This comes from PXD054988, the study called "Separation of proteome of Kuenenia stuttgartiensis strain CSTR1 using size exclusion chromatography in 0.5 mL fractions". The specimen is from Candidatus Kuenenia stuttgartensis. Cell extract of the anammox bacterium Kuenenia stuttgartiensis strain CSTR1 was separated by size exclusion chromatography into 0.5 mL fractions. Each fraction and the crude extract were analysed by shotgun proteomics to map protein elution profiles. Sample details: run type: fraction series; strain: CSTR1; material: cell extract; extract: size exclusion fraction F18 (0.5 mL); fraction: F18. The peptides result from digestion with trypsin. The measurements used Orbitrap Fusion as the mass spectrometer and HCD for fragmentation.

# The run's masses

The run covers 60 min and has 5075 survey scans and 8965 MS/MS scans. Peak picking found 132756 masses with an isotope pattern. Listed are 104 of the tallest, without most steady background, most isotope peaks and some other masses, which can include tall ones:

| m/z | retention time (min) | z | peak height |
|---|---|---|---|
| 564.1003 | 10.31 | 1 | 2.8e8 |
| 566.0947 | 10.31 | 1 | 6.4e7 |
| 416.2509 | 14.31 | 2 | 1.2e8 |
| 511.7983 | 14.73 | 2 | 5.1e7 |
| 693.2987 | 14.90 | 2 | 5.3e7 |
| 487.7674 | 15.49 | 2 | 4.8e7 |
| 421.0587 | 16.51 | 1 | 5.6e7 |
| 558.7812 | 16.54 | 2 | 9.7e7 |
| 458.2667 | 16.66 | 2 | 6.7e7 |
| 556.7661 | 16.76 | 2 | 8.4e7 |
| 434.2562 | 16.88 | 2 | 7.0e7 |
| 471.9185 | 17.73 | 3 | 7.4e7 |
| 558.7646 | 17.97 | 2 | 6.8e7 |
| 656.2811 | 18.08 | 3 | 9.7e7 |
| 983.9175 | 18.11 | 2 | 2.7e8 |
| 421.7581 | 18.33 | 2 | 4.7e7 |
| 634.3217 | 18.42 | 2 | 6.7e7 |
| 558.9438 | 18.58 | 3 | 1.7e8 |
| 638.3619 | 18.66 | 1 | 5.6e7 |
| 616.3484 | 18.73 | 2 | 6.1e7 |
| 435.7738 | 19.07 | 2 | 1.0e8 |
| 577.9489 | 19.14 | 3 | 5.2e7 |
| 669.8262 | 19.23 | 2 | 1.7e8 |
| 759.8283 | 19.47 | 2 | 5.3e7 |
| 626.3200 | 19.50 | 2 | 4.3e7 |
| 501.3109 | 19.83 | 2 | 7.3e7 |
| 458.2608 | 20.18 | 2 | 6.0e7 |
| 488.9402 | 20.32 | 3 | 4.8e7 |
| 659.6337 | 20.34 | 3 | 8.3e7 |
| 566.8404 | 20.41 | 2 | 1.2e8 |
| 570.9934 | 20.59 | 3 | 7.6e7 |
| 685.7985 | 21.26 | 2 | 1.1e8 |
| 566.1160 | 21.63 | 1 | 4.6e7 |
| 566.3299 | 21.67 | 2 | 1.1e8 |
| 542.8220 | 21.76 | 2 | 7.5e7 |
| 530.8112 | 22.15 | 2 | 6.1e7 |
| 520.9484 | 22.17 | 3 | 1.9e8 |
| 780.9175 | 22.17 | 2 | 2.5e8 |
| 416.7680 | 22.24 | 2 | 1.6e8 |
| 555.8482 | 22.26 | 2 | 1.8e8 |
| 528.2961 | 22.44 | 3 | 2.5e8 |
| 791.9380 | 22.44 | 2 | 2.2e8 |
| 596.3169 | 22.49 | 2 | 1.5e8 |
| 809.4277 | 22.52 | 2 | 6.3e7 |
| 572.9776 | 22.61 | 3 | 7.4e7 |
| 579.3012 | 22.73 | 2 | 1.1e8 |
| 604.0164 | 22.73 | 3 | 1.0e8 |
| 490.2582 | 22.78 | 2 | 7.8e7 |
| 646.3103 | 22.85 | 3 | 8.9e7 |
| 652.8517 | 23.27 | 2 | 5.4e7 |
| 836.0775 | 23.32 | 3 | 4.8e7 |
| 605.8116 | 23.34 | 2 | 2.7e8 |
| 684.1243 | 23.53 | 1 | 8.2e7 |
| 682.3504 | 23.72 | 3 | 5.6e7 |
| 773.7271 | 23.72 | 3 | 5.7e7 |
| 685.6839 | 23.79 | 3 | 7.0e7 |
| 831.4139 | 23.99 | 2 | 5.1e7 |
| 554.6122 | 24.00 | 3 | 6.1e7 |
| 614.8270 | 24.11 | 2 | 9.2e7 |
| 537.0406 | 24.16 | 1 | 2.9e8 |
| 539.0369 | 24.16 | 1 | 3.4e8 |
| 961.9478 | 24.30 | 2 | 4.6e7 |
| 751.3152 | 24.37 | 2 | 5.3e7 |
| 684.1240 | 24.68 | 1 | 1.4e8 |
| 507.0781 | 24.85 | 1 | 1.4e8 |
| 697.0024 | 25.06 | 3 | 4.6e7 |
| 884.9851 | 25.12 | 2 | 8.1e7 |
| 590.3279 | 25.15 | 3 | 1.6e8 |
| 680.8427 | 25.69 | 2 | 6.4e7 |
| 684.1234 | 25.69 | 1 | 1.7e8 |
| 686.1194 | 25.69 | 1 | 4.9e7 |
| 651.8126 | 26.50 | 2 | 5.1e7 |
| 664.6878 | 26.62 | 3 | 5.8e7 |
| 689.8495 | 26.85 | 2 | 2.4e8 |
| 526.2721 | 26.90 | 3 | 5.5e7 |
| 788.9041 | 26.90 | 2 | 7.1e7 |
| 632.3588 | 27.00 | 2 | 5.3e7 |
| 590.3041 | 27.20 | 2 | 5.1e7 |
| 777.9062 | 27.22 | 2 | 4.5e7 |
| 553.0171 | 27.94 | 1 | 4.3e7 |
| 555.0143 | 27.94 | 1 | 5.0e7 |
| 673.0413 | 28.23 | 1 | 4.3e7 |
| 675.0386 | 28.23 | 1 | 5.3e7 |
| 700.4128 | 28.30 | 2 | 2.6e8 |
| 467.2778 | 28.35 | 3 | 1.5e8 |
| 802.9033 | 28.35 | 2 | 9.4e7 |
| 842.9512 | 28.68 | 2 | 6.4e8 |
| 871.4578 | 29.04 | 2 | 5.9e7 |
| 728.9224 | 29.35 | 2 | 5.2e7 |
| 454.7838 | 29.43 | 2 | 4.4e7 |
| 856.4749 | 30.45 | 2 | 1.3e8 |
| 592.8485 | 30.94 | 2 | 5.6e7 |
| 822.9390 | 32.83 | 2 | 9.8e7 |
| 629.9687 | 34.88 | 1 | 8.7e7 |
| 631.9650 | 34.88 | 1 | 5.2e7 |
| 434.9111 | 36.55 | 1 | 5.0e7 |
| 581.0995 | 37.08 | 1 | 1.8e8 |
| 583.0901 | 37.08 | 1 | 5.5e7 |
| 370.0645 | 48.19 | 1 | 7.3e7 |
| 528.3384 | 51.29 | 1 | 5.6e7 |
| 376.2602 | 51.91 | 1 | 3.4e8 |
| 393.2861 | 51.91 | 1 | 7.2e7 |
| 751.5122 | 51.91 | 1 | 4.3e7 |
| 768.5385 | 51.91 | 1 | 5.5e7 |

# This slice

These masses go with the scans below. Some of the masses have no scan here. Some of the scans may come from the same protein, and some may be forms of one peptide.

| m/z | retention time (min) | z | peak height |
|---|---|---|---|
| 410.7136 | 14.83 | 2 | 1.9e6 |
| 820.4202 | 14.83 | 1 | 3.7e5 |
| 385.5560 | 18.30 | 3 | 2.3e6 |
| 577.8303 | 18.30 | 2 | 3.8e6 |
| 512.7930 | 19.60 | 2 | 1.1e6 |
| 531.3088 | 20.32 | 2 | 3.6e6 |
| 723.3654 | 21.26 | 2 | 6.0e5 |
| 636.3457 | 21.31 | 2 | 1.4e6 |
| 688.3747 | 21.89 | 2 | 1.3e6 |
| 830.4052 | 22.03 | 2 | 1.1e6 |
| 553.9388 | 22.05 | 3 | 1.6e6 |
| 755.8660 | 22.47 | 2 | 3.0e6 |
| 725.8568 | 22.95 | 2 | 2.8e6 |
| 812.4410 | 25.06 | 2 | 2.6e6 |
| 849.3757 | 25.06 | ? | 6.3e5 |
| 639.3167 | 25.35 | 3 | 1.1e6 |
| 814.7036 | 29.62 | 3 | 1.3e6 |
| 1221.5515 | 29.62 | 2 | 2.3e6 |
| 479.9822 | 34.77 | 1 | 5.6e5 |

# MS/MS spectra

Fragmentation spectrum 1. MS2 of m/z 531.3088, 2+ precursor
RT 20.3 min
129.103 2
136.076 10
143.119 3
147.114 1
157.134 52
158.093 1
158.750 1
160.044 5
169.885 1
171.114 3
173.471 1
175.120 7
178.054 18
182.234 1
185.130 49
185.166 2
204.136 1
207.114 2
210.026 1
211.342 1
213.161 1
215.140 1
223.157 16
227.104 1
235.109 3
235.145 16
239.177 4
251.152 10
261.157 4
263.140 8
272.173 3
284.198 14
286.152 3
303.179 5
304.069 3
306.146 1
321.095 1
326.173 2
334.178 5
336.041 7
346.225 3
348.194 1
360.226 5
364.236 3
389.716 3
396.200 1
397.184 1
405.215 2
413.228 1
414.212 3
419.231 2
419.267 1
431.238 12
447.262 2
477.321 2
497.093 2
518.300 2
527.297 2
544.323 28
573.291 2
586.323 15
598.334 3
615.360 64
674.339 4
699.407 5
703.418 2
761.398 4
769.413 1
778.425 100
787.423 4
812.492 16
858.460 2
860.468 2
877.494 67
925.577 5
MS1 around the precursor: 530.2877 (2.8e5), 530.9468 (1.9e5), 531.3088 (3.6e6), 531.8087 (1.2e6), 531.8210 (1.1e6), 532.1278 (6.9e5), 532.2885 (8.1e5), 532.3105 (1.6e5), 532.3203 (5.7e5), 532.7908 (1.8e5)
Putative IDs: {"AIVYALQQR": "firm"}
Assigned peaks: 175.120 y1, 303.179 y2, 431.238 y3, 544.323 y4, 615.360 y5, 778.425 y6, 389.716 y6++, 877.494 y7, 185.130 b2, 284.198 b3, 447.262 b4, 518.300 b5, 158.093 y1-NH3, 286.152 y2-NH3, 413.228 y3-H2O, 414.212 y3-NH3, 527.297 y4-NH3, 598.334 y5-NH3, 761.398 y6-NH3, 860.468 y7-NH3, 157.134 a2, 419.267 a4, 185.166 internal IV-CO, 207.114 internal YA-CO, 213.161 internal IV, 235.109 internal YA, 235.145 internal VY-CO, 263.140 internal VY, 334.178 internal VYA, 348.194 internal YAL, 136.076 imm(Y)

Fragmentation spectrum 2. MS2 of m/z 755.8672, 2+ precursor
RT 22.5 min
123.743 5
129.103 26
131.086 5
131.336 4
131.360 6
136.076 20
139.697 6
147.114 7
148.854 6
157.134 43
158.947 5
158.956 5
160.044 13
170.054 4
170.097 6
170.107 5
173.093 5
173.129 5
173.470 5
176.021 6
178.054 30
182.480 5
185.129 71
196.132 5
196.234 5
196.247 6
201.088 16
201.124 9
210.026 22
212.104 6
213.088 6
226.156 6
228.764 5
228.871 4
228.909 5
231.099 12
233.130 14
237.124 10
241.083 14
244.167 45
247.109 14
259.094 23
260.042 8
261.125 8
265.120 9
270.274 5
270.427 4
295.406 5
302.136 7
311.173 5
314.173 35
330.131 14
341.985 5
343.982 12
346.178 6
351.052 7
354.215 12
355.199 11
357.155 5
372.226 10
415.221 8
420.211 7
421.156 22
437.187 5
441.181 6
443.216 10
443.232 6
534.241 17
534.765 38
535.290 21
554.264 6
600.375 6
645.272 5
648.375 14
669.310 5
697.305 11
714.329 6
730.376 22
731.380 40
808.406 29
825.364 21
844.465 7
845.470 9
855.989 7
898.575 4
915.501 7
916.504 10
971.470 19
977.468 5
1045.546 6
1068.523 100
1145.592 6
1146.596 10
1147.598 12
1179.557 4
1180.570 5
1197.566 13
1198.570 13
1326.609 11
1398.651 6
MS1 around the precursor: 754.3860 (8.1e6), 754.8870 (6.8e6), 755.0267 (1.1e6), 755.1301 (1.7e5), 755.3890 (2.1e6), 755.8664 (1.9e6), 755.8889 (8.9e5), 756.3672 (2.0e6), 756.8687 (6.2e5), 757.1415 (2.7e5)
Putative IDs: {"LAEEPYC[Carbamidomethyl]IYQPK": "firm"}
Assigned peaks: 147.114 y1, 244.167 y2, 372.226 y3, 535.290 y4, 648.375 y5, 808.406 y6, 971.470 y7, 1068.523 y8, 534.765 y8++, 1197.566 y9, 1326.609 y10, 185.129 b2, 314.173 b3, 443.216 b4, 129.103 y1-H2O, 226.156 y2-H2O, 354.215 y3-H2O, 355.199 y3-NH3, 1179.557 y9-H2O, 157.134 a2, 415.221 a4, 173.093 internal AE-CO, 201.088 internal AE, 231.099 internal EE-CO, 233.130 internal PY-CO, 241.083 internal EE-H2O, 259.094 internal EE, 261.125 internal PY, 330.131 internal AEE, 421.156 internal PYC[Carbamidomethyl], 437.187 internal YC[Carbamidomethyl]I, 534.241 internal PYC[Carbamidomethyl]I, 697.305 internal PYC[Carbamidomethyl]IY, 825.364 internal PYC[Carbamidomethyl]IYQ, 136.076 imm(Y), 1180.570 y9-H2O M+1, 1198.570 y9 M+1

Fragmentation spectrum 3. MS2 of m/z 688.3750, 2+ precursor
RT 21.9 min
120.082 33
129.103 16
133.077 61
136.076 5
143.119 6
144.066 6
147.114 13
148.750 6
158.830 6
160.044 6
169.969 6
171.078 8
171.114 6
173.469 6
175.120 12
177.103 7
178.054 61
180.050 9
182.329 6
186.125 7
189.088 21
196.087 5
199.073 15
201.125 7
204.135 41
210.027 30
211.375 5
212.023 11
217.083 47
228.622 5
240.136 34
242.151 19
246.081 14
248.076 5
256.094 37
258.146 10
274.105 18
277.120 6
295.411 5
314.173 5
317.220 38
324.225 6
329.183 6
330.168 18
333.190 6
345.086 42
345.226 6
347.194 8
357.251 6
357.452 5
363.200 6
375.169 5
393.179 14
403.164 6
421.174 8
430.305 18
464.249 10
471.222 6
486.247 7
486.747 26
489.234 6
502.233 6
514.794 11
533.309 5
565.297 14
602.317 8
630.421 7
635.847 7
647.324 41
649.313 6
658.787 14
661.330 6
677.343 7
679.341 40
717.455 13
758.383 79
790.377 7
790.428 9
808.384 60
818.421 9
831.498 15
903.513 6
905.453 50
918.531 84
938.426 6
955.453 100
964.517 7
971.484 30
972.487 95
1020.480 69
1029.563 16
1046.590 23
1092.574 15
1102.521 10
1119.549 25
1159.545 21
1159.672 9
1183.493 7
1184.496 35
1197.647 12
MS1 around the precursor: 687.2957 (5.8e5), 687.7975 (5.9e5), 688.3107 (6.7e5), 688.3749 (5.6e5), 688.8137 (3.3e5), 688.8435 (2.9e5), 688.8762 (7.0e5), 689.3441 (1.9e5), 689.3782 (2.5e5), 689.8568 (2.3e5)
Putative IDs: {"TDLQSNSSLIIGK": "firm"}
Assigned peaks: 147.114 y1, 204.135 y2, 317.220 y3, 430.305 y4, 630.421 y6, 717.455 y7, 831.498 y8, 918.531 y9, 1046.590 y10, 1159.672 y11, 217.083 b2, 330.168 b3, 129.103 y1-H2O, 186.125 y2-H2O, 1029.563 y10-NH3, 514.794 y10-H2O++, 199.073 b2-H2O, 189.088 a2, 329.183 internal LQS
Probably co-isolated: DTGFFENTTTSR/2 at m/z 688.31, with 175.120 y1, 274.105 b3, 363.200 y3, 421.174 b4, 464.249 y4, 565.297 y5, 679.341 y6, 808.384 y7, 955.453 y8, 1102.521 y9, 1159.545 y10

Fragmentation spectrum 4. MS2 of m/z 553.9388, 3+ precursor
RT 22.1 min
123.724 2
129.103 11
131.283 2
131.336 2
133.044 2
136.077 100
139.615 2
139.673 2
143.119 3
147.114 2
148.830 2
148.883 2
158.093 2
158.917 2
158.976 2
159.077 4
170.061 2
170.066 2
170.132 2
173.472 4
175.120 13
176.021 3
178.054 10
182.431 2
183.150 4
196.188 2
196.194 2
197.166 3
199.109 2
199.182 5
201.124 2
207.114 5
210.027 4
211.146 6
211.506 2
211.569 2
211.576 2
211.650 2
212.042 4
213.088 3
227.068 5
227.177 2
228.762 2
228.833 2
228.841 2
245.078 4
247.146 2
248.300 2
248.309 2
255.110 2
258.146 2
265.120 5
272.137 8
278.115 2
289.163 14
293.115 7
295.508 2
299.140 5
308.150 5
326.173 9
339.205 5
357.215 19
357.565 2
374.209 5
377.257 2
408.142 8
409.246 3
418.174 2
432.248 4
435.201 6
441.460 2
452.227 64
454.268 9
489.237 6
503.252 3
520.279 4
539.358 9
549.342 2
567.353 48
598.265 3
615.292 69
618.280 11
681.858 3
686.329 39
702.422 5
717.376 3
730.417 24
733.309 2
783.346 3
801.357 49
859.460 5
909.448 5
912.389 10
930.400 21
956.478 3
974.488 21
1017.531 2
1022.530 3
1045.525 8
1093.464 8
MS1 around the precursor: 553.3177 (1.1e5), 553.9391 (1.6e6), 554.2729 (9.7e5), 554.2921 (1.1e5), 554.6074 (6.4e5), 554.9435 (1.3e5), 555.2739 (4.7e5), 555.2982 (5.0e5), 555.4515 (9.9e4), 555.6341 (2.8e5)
Putative IDs: {"KIDPLYEDAYYNR": "firm"}
Assigned peaks: 175.120 y1, 289.163 y2, 452.227 y3, 615.292 y4, 308.150 y4++, 686.329 y5, 801.357 y6, 930.400 y7, 1093.464 y8, 357.215 b3, 454.268 b4, 567.353 b5, 730.417 b6, 859.460 b7, 974.488 b8, 1045.525 b9, 158.093 y1-NH3, 272.137 y2-NH3, 435.201 y3-NH3, 598.265 y4-NH3, 783.346 y6-H2O, 912.389 y7-H2O, 339.205 b3-H2O, 549.342 b5-H2O, 956.478 b8-H2O, 539.358 a5, 702.422 a6, 1017.531 a9, 183.150 internal PL-CO, 211.146 internal PL, 213.088 internal DP, 227.068 internal ED-H2O, 245.078 internal ED, 265.120 internal YE-CO, 278.115 internal YN, 293.115 internal YE, 326.173 internal IDP, 374.209 internal PLY, 408.142 internal YED, 489.237 internal DPLY, 503.252 internal PLYE, 618.280 internal PLYED, 136.077 imm(Y)

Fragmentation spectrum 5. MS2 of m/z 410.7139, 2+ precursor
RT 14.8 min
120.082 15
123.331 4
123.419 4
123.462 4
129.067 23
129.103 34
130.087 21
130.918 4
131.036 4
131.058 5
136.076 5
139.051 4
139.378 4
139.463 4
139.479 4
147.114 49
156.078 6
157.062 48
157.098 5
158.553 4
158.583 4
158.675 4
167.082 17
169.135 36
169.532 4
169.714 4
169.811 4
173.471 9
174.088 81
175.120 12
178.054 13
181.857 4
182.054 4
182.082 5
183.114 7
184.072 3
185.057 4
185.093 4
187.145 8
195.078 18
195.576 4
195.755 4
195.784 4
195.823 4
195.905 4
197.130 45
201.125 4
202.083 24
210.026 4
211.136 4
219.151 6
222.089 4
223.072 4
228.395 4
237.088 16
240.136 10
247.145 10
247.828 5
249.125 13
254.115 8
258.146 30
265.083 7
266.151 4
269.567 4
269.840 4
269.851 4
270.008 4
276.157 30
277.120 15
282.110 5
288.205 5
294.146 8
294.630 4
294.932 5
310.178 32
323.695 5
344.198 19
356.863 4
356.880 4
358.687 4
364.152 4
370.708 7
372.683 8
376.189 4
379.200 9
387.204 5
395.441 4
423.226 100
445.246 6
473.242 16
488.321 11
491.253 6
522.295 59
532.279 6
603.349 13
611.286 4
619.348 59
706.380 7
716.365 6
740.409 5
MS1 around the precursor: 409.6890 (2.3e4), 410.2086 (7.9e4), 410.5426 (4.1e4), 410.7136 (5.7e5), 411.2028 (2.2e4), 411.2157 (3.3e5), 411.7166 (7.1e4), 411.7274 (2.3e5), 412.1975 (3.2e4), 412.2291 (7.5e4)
Putative IDs: {"NSPVFEK": "firm"}
Assigned peaks: 147.114 y1, 276.157 y2, 423.226 y3, 522.295 y4, 619.348 y5, 310.178 y5++, 706.380 y6, 202.083 b2, 129.103 y1-H2O, 130.087 y1-NH3, 258.146 y2-H2O, 184.072 b2-H2O, 185.057 b2-NH3, 282.110 b3-NH3, 174.088 a2, 157.098 internal SP-CO, 167.082 internal SP-H2O, 169.135 internal PV-CO, 185.093 internal SP, 197.130 internal PV, 219.151 internal VF-CO, 247.145 internal VF, 249.125 internal FE-CO, 277.120 internal FE, 344.198 internal PVF, 376.189 internal VFE, 473.242 internal PVFE, 120.082 imm(F)

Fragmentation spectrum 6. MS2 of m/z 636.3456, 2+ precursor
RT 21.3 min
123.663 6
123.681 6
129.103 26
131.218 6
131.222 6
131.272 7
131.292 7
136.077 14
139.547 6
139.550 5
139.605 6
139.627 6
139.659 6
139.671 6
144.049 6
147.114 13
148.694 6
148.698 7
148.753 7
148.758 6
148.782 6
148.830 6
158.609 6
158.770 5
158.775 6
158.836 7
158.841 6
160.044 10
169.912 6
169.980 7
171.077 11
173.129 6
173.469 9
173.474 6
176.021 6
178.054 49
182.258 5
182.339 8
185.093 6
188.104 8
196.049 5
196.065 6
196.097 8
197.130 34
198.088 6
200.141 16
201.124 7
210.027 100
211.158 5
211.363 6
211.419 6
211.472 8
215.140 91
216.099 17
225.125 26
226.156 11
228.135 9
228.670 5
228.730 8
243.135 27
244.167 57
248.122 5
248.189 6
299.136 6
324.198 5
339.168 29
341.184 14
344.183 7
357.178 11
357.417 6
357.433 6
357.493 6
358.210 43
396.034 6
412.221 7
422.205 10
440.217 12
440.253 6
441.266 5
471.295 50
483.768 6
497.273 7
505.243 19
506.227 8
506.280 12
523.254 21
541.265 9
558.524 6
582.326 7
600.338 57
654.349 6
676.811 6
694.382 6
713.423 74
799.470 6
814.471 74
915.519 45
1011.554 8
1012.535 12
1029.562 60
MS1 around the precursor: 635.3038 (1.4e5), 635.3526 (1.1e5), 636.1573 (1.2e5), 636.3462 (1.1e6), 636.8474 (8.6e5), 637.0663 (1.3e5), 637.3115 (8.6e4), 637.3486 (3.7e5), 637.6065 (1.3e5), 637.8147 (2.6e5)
Putative IDs: {"ELNTTLEINPK": "firm"}
Assigned peaks: 147.114 y1, 244.167 y2, 358.210 y3, 471.295 y4, 600.338 y5, 713.423 y6, 814.471 y7, 915.519 y8, 1029.562 y9, 243.135 b2, 357.178 b3, 129.103 y1-H2O, 226.156 y2-H2O, 341.184 y3-NH3, 582.326 y5-H2O, 1011.554 y9-H2O, 1012.535 y9-NH3, 506.280 y9-H2O++, 225.125 b2-H2O, 339.168 b3-H2O, 440.217 b4-H2O, 541.265 b5-H2O, 654.349 b6-H2O, 215.140 a2, 188.104 internal NT-CO, 198.088 internal NT-H2O, 200.141 internal LN-CO, 216.099 internal NT, 228.135 internal LN, 344.183 internal TLE

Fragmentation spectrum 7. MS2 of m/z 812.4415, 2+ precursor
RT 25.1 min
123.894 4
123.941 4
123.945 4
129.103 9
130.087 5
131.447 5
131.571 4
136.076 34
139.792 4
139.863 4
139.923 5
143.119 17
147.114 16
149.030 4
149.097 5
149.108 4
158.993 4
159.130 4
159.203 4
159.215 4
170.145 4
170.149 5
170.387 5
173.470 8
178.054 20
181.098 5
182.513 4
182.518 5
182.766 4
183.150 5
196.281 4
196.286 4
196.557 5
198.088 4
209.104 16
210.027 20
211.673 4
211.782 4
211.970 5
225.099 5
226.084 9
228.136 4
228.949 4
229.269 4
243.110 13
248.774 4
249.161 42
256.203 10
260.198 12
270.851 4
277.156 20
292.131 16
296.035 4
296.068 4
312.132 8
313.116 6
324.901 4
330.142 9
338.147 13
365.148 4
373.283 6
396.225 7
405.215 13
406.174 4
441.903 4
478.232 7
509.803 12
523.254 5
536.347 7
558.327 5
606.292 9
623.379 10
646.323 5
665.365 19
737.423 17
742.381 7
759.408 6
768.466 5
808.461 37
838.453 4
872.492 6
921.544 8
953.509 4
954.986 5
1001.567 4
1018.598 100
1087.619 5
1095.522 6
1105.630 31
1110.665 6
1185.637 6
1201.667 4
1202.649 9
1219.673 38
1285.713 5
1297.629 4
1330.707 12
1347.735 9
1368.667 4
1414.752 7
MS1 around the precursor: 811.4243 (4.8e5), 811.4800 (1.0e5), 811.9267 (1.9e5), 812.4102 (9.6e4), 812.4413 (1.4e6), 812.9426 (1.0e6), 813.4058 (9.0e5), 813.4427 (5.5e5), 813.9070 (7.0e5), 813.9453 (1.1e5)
Putative IDs: {"LYQNSPIANSYLIK": "firm"}
Assigned peaks: 147.114 y1, 260.198 y2, 373.283 y3, 536.347 y4, 623.379 y5, 737.423 y6, 808.461 y7, 921.544 y8, 1018.598 y9, 509.803 y9++, 1105.630 y10, 1219.673 y11, 1347.735 y12, 277.156 b2, 405.215 b3, 606.292 b5, 129.103 y1-H2O, 130.087 y1-NH3, 396.225 y7-NH3++, 1001.567 y9-NH3, 1087.619 y10-H2O, 1201.667 y11-H2O, 1202.649 y11-NH3, 1330.707 y12-NH3, 665.365 y12-H2O++, 249.161 a2, 243.110 internal QN, 292.131 internal YQ, 312.132 internal QNS-H2O, 330.142 internal QNS, 365.148 internal NSY, 406.174 internal YQN, 478.232 internal NSYL, 646.323 internal PIANSY, 136.076 imm(Y)

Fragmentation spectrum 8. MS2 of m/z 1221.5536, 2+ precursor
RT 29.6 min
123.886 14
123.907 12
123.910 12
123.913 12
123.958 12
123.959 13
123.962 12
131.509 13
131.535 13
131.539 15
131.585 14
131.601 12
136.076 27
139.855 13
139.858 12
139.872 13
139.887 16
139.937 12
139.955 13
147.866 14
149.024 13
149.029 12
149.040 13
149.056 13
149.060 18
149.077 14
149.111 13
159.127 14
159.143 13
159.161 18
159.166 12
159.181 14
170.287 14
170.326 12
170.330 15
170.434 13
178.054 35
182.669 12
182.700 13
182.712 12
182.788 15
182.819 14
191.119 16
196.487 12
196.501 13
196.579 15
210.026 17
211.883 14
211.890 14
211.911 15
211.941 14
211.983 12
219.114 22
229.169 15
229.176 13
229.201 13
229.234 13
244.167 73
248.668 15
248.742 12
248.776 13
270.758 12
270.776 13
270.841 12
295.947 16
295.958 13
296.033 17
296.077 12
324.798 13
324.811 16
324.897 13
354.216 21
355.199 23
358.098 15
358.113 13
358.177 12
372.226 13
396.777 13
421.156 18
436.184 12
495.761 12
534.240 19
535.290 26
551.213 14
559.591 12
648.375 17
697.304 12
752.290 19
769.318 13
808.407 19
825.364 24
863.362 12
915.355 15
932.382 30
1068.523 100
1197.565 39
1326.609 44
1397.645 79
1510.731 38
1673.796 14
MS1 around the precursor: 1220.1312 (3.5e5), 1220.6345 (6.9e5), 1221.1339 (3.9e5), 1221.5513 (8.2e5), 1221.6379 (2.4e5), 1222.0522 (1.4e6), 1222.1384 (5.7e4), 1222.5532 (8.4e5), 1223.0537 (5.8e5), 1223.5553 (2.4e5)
Relative to scan 2, this peptide measures about 931.37 Da heavier. Recurring here: scan 2's y2, y3, y4, y5, y6, y8, y9 and y10.
Putative IDs: {"AFYDTGNYLAEEPYC[Carbamidomethyl]IYQPK": "firm"}
Assigned peaks: 244.167 y2, 372.226 y3, 535.290 y4, 648.375 y5, 808.407 y6, 1068.523 y8, 1197.565 y9, 1326.609 y10, 1397.645 y11, 1510.731 y12, 1673.796 y13, 219.114 b2, 769.318 b7, 932.382 b8, 354.216 y3-H2O, 355.199 y3-NH3, 752.290 b7-NH3, 915.355 b8-NH3, 191.119 a2, 421.156 internal PYC[Carbamidomethyl], 436.184 internal TGNY, 534.240 internal PYC[Carbamidomethyl]I, 697.304 internal PYC[Carbamidomethyl]IY, 825.364 internal PYC[Carbamidomethyl]IYQ, 136.076 imm(Y)

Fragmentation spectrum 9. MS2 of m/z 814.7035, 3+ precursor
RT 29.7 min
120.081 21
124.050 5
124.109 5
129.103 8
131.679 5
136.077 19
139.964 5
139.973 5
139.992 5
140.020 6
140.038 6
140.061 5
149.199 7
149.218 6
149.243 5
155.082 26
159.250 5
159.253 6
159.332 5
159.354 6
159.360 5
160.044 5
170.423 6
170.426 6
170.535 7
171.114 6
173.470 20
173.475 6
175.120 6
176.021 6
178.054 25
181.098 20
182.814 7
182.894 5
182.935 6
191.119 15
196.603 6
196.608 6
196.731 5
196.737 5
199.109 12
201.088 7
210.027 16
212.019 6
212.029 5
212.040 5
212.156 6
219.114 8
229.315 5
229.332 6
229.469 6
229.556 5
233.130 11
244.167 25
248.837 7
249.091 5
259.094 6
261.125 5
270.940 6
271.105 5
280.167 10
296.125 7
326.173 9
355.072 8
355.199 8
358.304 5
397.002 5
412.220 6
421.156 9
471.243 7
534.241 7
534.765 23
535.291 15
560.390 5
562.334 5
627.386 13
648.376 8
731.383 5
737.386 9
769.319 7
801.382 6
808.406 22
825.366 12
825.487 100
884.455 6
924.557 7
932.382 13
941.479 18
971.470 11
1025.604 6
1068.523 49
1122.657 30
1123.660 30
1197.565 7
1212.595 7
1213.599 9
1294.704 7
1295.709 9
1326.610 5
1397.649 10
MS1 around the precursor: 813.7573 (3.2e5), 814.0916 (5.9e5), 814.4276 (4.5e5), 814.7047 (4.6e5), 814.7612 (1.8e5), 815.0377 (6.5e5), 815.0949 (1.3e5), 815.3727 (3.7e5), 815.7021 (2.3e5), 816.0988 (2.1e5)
Same neutral mass as scan 8, in a different charge state and at about the same time. The peaks in common include that scan's y2, y4, y5, y6, y8, y9, y10 and y11.
Putative IDs: {"AFYDTGNYLAEEPYC[Carbamidomethyl]IYQPK": "firm"}
Assigned peaks: 244.167 y2, 535.291 y4, 648.376 y5, 808.406 y6, 971.470 y7, 1068.523 y8, 534.765 y8++, 1197.565 y9, 1326.610 y10, 1397.649 y11, 219.114 b2, 769.319 b7, 932.382 b8, 129.103 y1-H2O, 355.199 y3-NH3, 191.119 a2, 421.156 internal PYC[Carbamidomethyl], 534.241 internal PYC[Carbamidomethyl]I, 825.366 internal PYC[Carbamidomethyl]IYQ, 120.081 imm(F), 136.077 imm(Y)

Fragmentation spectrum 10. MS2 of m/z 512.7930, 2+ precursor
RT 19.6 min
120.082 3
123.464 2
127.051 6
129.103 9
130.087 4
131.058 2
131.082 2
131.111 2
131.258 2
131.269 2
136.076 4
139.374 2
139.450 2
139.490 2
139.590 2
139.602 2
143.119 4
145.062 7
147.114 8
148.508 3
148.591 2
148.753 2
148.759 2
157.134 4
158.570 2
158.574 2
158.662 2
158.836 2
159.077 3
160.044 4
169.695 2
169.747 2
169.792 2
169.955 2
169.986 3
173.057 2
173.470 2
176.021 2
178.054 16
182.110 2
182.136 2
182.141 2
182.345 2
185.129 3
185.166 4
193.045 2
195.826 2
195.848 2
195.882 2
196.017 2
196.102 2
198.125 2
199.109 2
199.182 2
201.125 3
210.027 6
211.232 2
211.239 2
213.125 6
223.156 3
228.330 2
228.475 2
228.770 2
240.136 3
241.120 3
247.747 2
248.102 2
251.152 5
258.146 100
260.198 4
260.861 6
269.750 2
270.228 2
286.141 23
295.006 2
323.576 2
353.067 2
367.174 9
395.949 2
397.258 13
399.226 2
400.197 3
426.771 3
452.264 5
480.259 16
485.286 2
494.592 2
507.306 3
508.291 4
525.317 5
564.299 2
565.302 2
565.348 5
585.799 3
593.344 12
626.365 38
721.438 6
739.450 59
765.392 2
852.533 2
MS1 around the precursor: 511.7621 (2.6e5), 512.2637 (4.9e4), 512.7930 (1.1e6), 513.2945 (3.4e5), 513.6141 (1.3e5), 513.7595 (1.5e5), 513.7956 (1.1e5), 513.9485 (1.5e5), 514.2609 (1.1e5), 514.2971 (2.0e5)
Putative IDs: none found

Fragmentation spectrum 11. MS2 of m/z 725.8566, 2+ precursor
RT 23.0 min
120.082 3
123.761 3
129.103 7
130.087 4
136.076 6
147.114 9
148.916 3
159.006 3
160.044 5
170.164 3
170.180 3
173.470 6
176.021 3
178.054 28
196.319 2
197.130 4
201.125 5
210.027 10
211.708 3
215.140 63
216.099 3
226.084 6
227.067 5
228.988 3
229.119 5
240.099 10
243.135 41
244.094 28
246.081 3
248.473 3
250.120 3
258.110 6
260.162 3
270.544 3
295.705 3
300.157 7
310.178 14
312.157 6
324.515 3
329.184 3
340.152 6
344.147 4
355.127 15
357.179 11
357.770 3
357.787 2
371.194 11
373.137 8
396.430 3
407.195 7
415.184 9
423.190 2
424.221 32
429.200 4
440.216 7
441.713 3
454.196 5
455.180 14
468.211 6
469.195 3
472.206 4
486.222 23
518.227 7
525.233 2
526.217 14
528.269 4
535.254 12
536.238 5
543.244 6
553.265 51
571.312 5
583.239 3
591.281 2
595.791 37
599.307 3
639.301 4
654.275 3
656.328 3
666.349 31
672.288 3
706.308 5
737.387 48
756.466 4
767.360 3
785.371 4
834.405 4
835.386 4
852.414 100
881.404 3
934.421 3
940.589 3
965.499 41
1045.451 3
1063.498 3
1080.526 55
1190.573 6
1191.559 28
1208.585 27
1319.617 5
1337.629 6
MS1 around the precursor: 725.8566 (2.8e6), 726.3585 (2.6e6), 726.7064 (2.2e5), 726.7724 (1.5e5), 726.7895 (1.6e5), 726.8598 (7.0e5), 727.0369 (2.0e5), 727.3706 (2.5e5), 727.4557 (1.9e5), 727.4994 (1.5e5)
Putative IDs: {"LEQDIDAIENYK": "firm"}
Assigned peaks: 147.114 y1, 310.178 y2, 424.221 y3, 553.265 y4, 666.349 y5, 737.387 y6, 852.414 y7, 965.499 y8, 1080.526 y9, 1208.585 y10, 1337.629 y11, 243.135 b2, 371.194 b3, 486.222 b4, 599.307 b5, 785.371 b7, 129.103 y1-H2O, 130.087 y1-NH3, 407.195 y3-NH3, 535.254 y4-H2O, 536.238 y4-NH3, 834.405 y7-H2O, 835.386 y7-NH3, 1063.498 y9-NH3, 1190.573 y10-H2O, 1191.559 y10-NH3, 595.791 y10-H2O++, 1319.617 y11-H2O, 468.211 b4-H2O, 469.195 b4-NH3, 767.360 b7-H2O, 215.140 a2, 571.312 a5, 201.125 internal DI-CO, 216.099 internal QD-CO, 229.119 internal DI, 240.099 internal EQ-H2O, 244.094 internal QD, 258.110 internal EQ, 300.157 internal IDA, 344.147 internal DID, 355.127 internal EQD-H2O, 357.179 internal QDI, 373.137 internal EQD, 415.184 internal DIDA, 429.200 internal DAIE, 472.206 internal QDID, 136.076 imm(Y)

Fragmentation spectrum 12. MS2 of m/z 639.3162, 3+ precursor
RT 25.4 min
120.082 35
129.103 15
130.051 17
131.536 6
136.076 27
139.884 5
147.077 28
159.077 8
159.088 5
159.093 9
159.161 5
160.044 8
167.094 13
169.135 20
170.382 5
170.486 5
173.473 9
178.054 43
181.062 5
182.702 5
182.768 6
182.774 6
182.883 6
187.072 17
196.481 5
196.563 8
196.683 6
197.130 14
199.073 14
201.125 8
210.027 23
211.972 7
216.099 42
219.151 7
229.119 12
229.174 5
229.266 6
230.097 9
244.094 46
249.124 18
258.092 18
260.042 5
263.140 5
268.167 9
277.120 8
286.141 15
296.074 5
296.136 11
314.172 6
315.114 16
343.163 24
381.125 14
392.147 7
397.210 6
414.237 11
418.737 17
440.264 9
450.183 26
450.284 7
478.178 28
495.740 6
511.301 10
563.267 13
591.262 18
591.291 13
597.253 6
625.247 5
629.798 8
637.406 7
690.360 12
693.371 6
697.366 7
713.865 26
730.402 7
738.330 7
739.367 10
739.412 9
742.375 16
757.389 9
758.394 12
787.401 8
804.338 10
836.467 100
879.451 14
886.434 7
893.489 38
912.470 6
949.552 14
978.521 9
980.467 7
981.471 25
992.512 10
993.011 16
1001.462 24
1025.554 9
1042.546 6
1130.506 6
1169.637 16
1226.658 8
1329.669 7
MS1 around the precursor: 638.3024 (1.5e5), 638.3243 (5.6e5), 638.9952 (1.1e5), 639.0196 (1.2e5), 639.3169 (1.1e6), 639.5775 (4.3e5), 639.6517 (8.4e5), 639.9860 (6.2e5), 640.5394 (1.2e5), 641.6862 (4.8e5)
Putative IDs: {"[Carbamidomethyl]-GEVFPC[Carbamidomethyl]GYLPVEAGHVK": "fair"}
Assigned peaks: 440.264 y4, 511.301 y5, 739.412 y7, 836.467 y8, 418.737 y8++, 949.552 y9, 1169.637 y11, 1329.669 y12, 713.865 y13++, 787.401 y14++, 244.094 b2, 343.163 b3, 804.338 b7, 129.103 y1-H2O, 216.099 a2, 315.114 internal PC[Carbamidomethyl]G, 381.125 internal C[Carbamidomethyl]GY, 397.210 internal PVEA, 478.178 internal PC[Carbamidomethyl]GY, 591.262 internal PC[Carbamidomethyl]GYL, 591.291 internal PVEAGH, 120.082 imm(F), 136.076 imm(Y)

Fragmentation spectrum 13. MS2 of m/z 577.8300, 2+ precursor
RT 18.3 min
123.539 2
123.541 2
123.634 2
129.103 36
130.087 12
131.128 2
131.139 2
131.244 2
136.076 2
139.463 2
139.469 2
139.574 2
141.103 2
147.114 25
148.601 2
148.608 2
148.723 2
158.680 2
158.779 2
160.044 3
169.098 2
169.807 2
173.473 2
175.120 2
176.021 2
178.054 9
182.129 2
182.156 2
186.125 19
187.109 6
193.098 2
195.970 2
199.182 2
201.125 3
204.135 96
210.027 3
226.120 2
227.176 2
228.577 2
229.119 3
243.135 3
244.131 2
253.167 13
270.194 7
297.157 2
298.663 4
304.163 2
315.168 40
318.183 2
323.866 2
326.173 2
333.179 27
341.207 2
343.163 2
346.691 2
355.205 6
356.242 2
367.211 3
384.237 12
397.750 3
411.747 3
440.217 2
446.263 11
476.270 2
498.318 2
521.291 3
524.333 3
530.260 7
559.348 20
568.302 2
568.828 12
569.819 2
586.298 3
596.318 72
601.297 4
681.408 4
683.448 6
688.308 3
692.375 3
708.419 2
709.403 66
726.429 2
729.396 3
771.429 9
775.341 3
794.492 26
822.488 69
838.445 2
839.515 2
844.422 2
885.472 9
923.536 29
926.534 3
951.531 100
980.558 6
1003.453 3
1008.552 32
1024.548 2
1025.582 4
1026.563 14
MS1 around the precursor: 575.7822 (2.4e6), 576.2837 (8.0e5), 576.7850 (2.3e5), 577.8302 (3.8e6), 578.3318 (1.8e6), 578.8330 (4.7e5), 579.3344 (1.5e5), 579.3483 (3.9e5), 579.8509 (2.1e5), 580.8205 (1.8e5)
Putative IDs: {"LRNPDLLEGK": "firm"}
Assigned peaks: 147.114 y1, 204.135 y2, 333.179 y3, 446.263 y4, 559.348 y5, 771.429 y7, 885.472 y8, 521.291 y9++, 270.194 b2, 384.237 b3, 596.318 b5, 298.663 b5++, 709.403 b6, 355.205 b6++, 822.488 b7, 411.747 b7++, 951.531 b8, 476.270 b8++, 1008.552 b9, 129.103 y1-H2O, 130.087 y1-NH3, 186.125 y2-H2O, 187.109 y2-NH3, 315.168 y3-H2O, 1024.548 y9-NH3, 253.167 b2-NH3, 367.211 b3-NH3, 692.375 b6-NH3, 346.691 b6-NH3++, 356.242 a3, 681.408 a6, 794.492 a7, 923.536 a8, 980.558 a9, 568.828 p-H2O++, 199.182 internal LL-CO, 201.125 internal DL-CO, 227.176 internal LL, 229.119 internal DL, 243.135 internal LE, 326.173 internal PDL, 440.217 internal NPDL, 568.302 internal PDLLE

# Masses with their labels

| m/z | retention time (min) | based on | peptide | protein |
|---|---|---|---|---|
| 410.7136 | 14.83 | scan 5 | NSPVFEK | Radical SAM core domain-containing protein (A0A2C9CN84) |
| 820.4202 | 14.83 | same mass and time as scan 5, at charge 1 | NSPVFEK | Radical SAM core domain-containing protein (A0A2C9CN84) |
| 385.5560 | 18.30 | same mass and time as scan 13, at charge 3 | LRNPDLLEGK | Radical SAM core domain-containing protein (A0A2C9CN84) |
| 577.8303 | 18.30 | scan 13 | LRNPDLLEGK | Radical SAM core domain-containing protein (A0A2C9CN84) |
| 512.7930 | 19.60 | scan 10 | unknown | - |
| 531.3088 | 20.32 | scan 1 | AIVYALQQR | Uncharacterized protein (Q1PW29) |
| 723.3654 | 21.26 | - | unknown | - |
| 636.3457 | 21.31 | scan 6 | ELNTTLEINPK | Uncharacterized protein (Q1PW29) |
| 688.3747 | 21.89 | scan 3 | TDLQSNSSLIIGK | tcmO |
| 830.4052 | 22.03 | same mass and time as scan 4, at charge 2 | KIDPLYEDAYYNR | Uncharacterized protein (Q1PW29) |
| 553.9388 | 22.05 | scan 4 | KIDPLYEDAYYNR | Uncharacterized protein (Q1PW29) |
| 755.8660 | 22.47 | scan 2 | LAEEPYC[Carbamidomethyl]IYQPK | Radical SAM core domain-containing protein (A0A2C9CN84) |
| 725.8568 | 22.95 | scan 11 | LEQDIDAIENYK | Uncharacterized protein (Q1PW29) |
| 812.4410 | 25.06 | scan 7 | LYQNSPIANSYLIK | tcmO |
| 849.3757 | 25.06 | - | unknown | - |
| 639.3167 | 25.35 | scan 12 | [Carbamidomethyl]-GEVFPC[Carbamidomethyl]GYLPVEAGHVK (uncertain) | Radical SAM core domain-containing protein (A0A2C9CN84), if the peptide is right |
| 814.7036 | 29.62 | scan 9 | AFYDTGNYLAEEPYC[Carbamidomethyl]IYQPK | Radical SAM core domain-containing protein (A0A2C9CN84) |
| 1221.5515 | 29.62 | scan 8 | AFYDTGNYLAEEPYC[Carbamidomethyl]IYQPK | Radical SAM core domain-containing protein (A0A2C9CN84) |
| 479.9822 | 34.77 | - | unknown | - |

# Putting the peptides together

- Scans 1, 4, 6 and 11: 4 peptides of Uncharacterized protein (kustc0695, Q1PW29, Kuenenia stuttgartiensis). These scans cover residues 169-180, 246-256, 299-307 and 355-367 of its 433 residues.
- Scans 2, 5, 8, 9 and 13: 4 peptides of Radical SAM core domain-containing protein (nirJ_4, A0A2C9CN84, Kuenenia stuttgartiensis). These scans cover residues 342-358 and 375-394 of its 401 residues. Scan 12 may belong here too.
- Scans 3 and 7: 2 peptides of Putative tetracenomycin polyketide synthesis 8-O-methyltransferase (tcmO, Q1Q4M5, Kuenenia stuttgartiensis). These scans cover residues 77-90 and 320-332 of its 333 residues.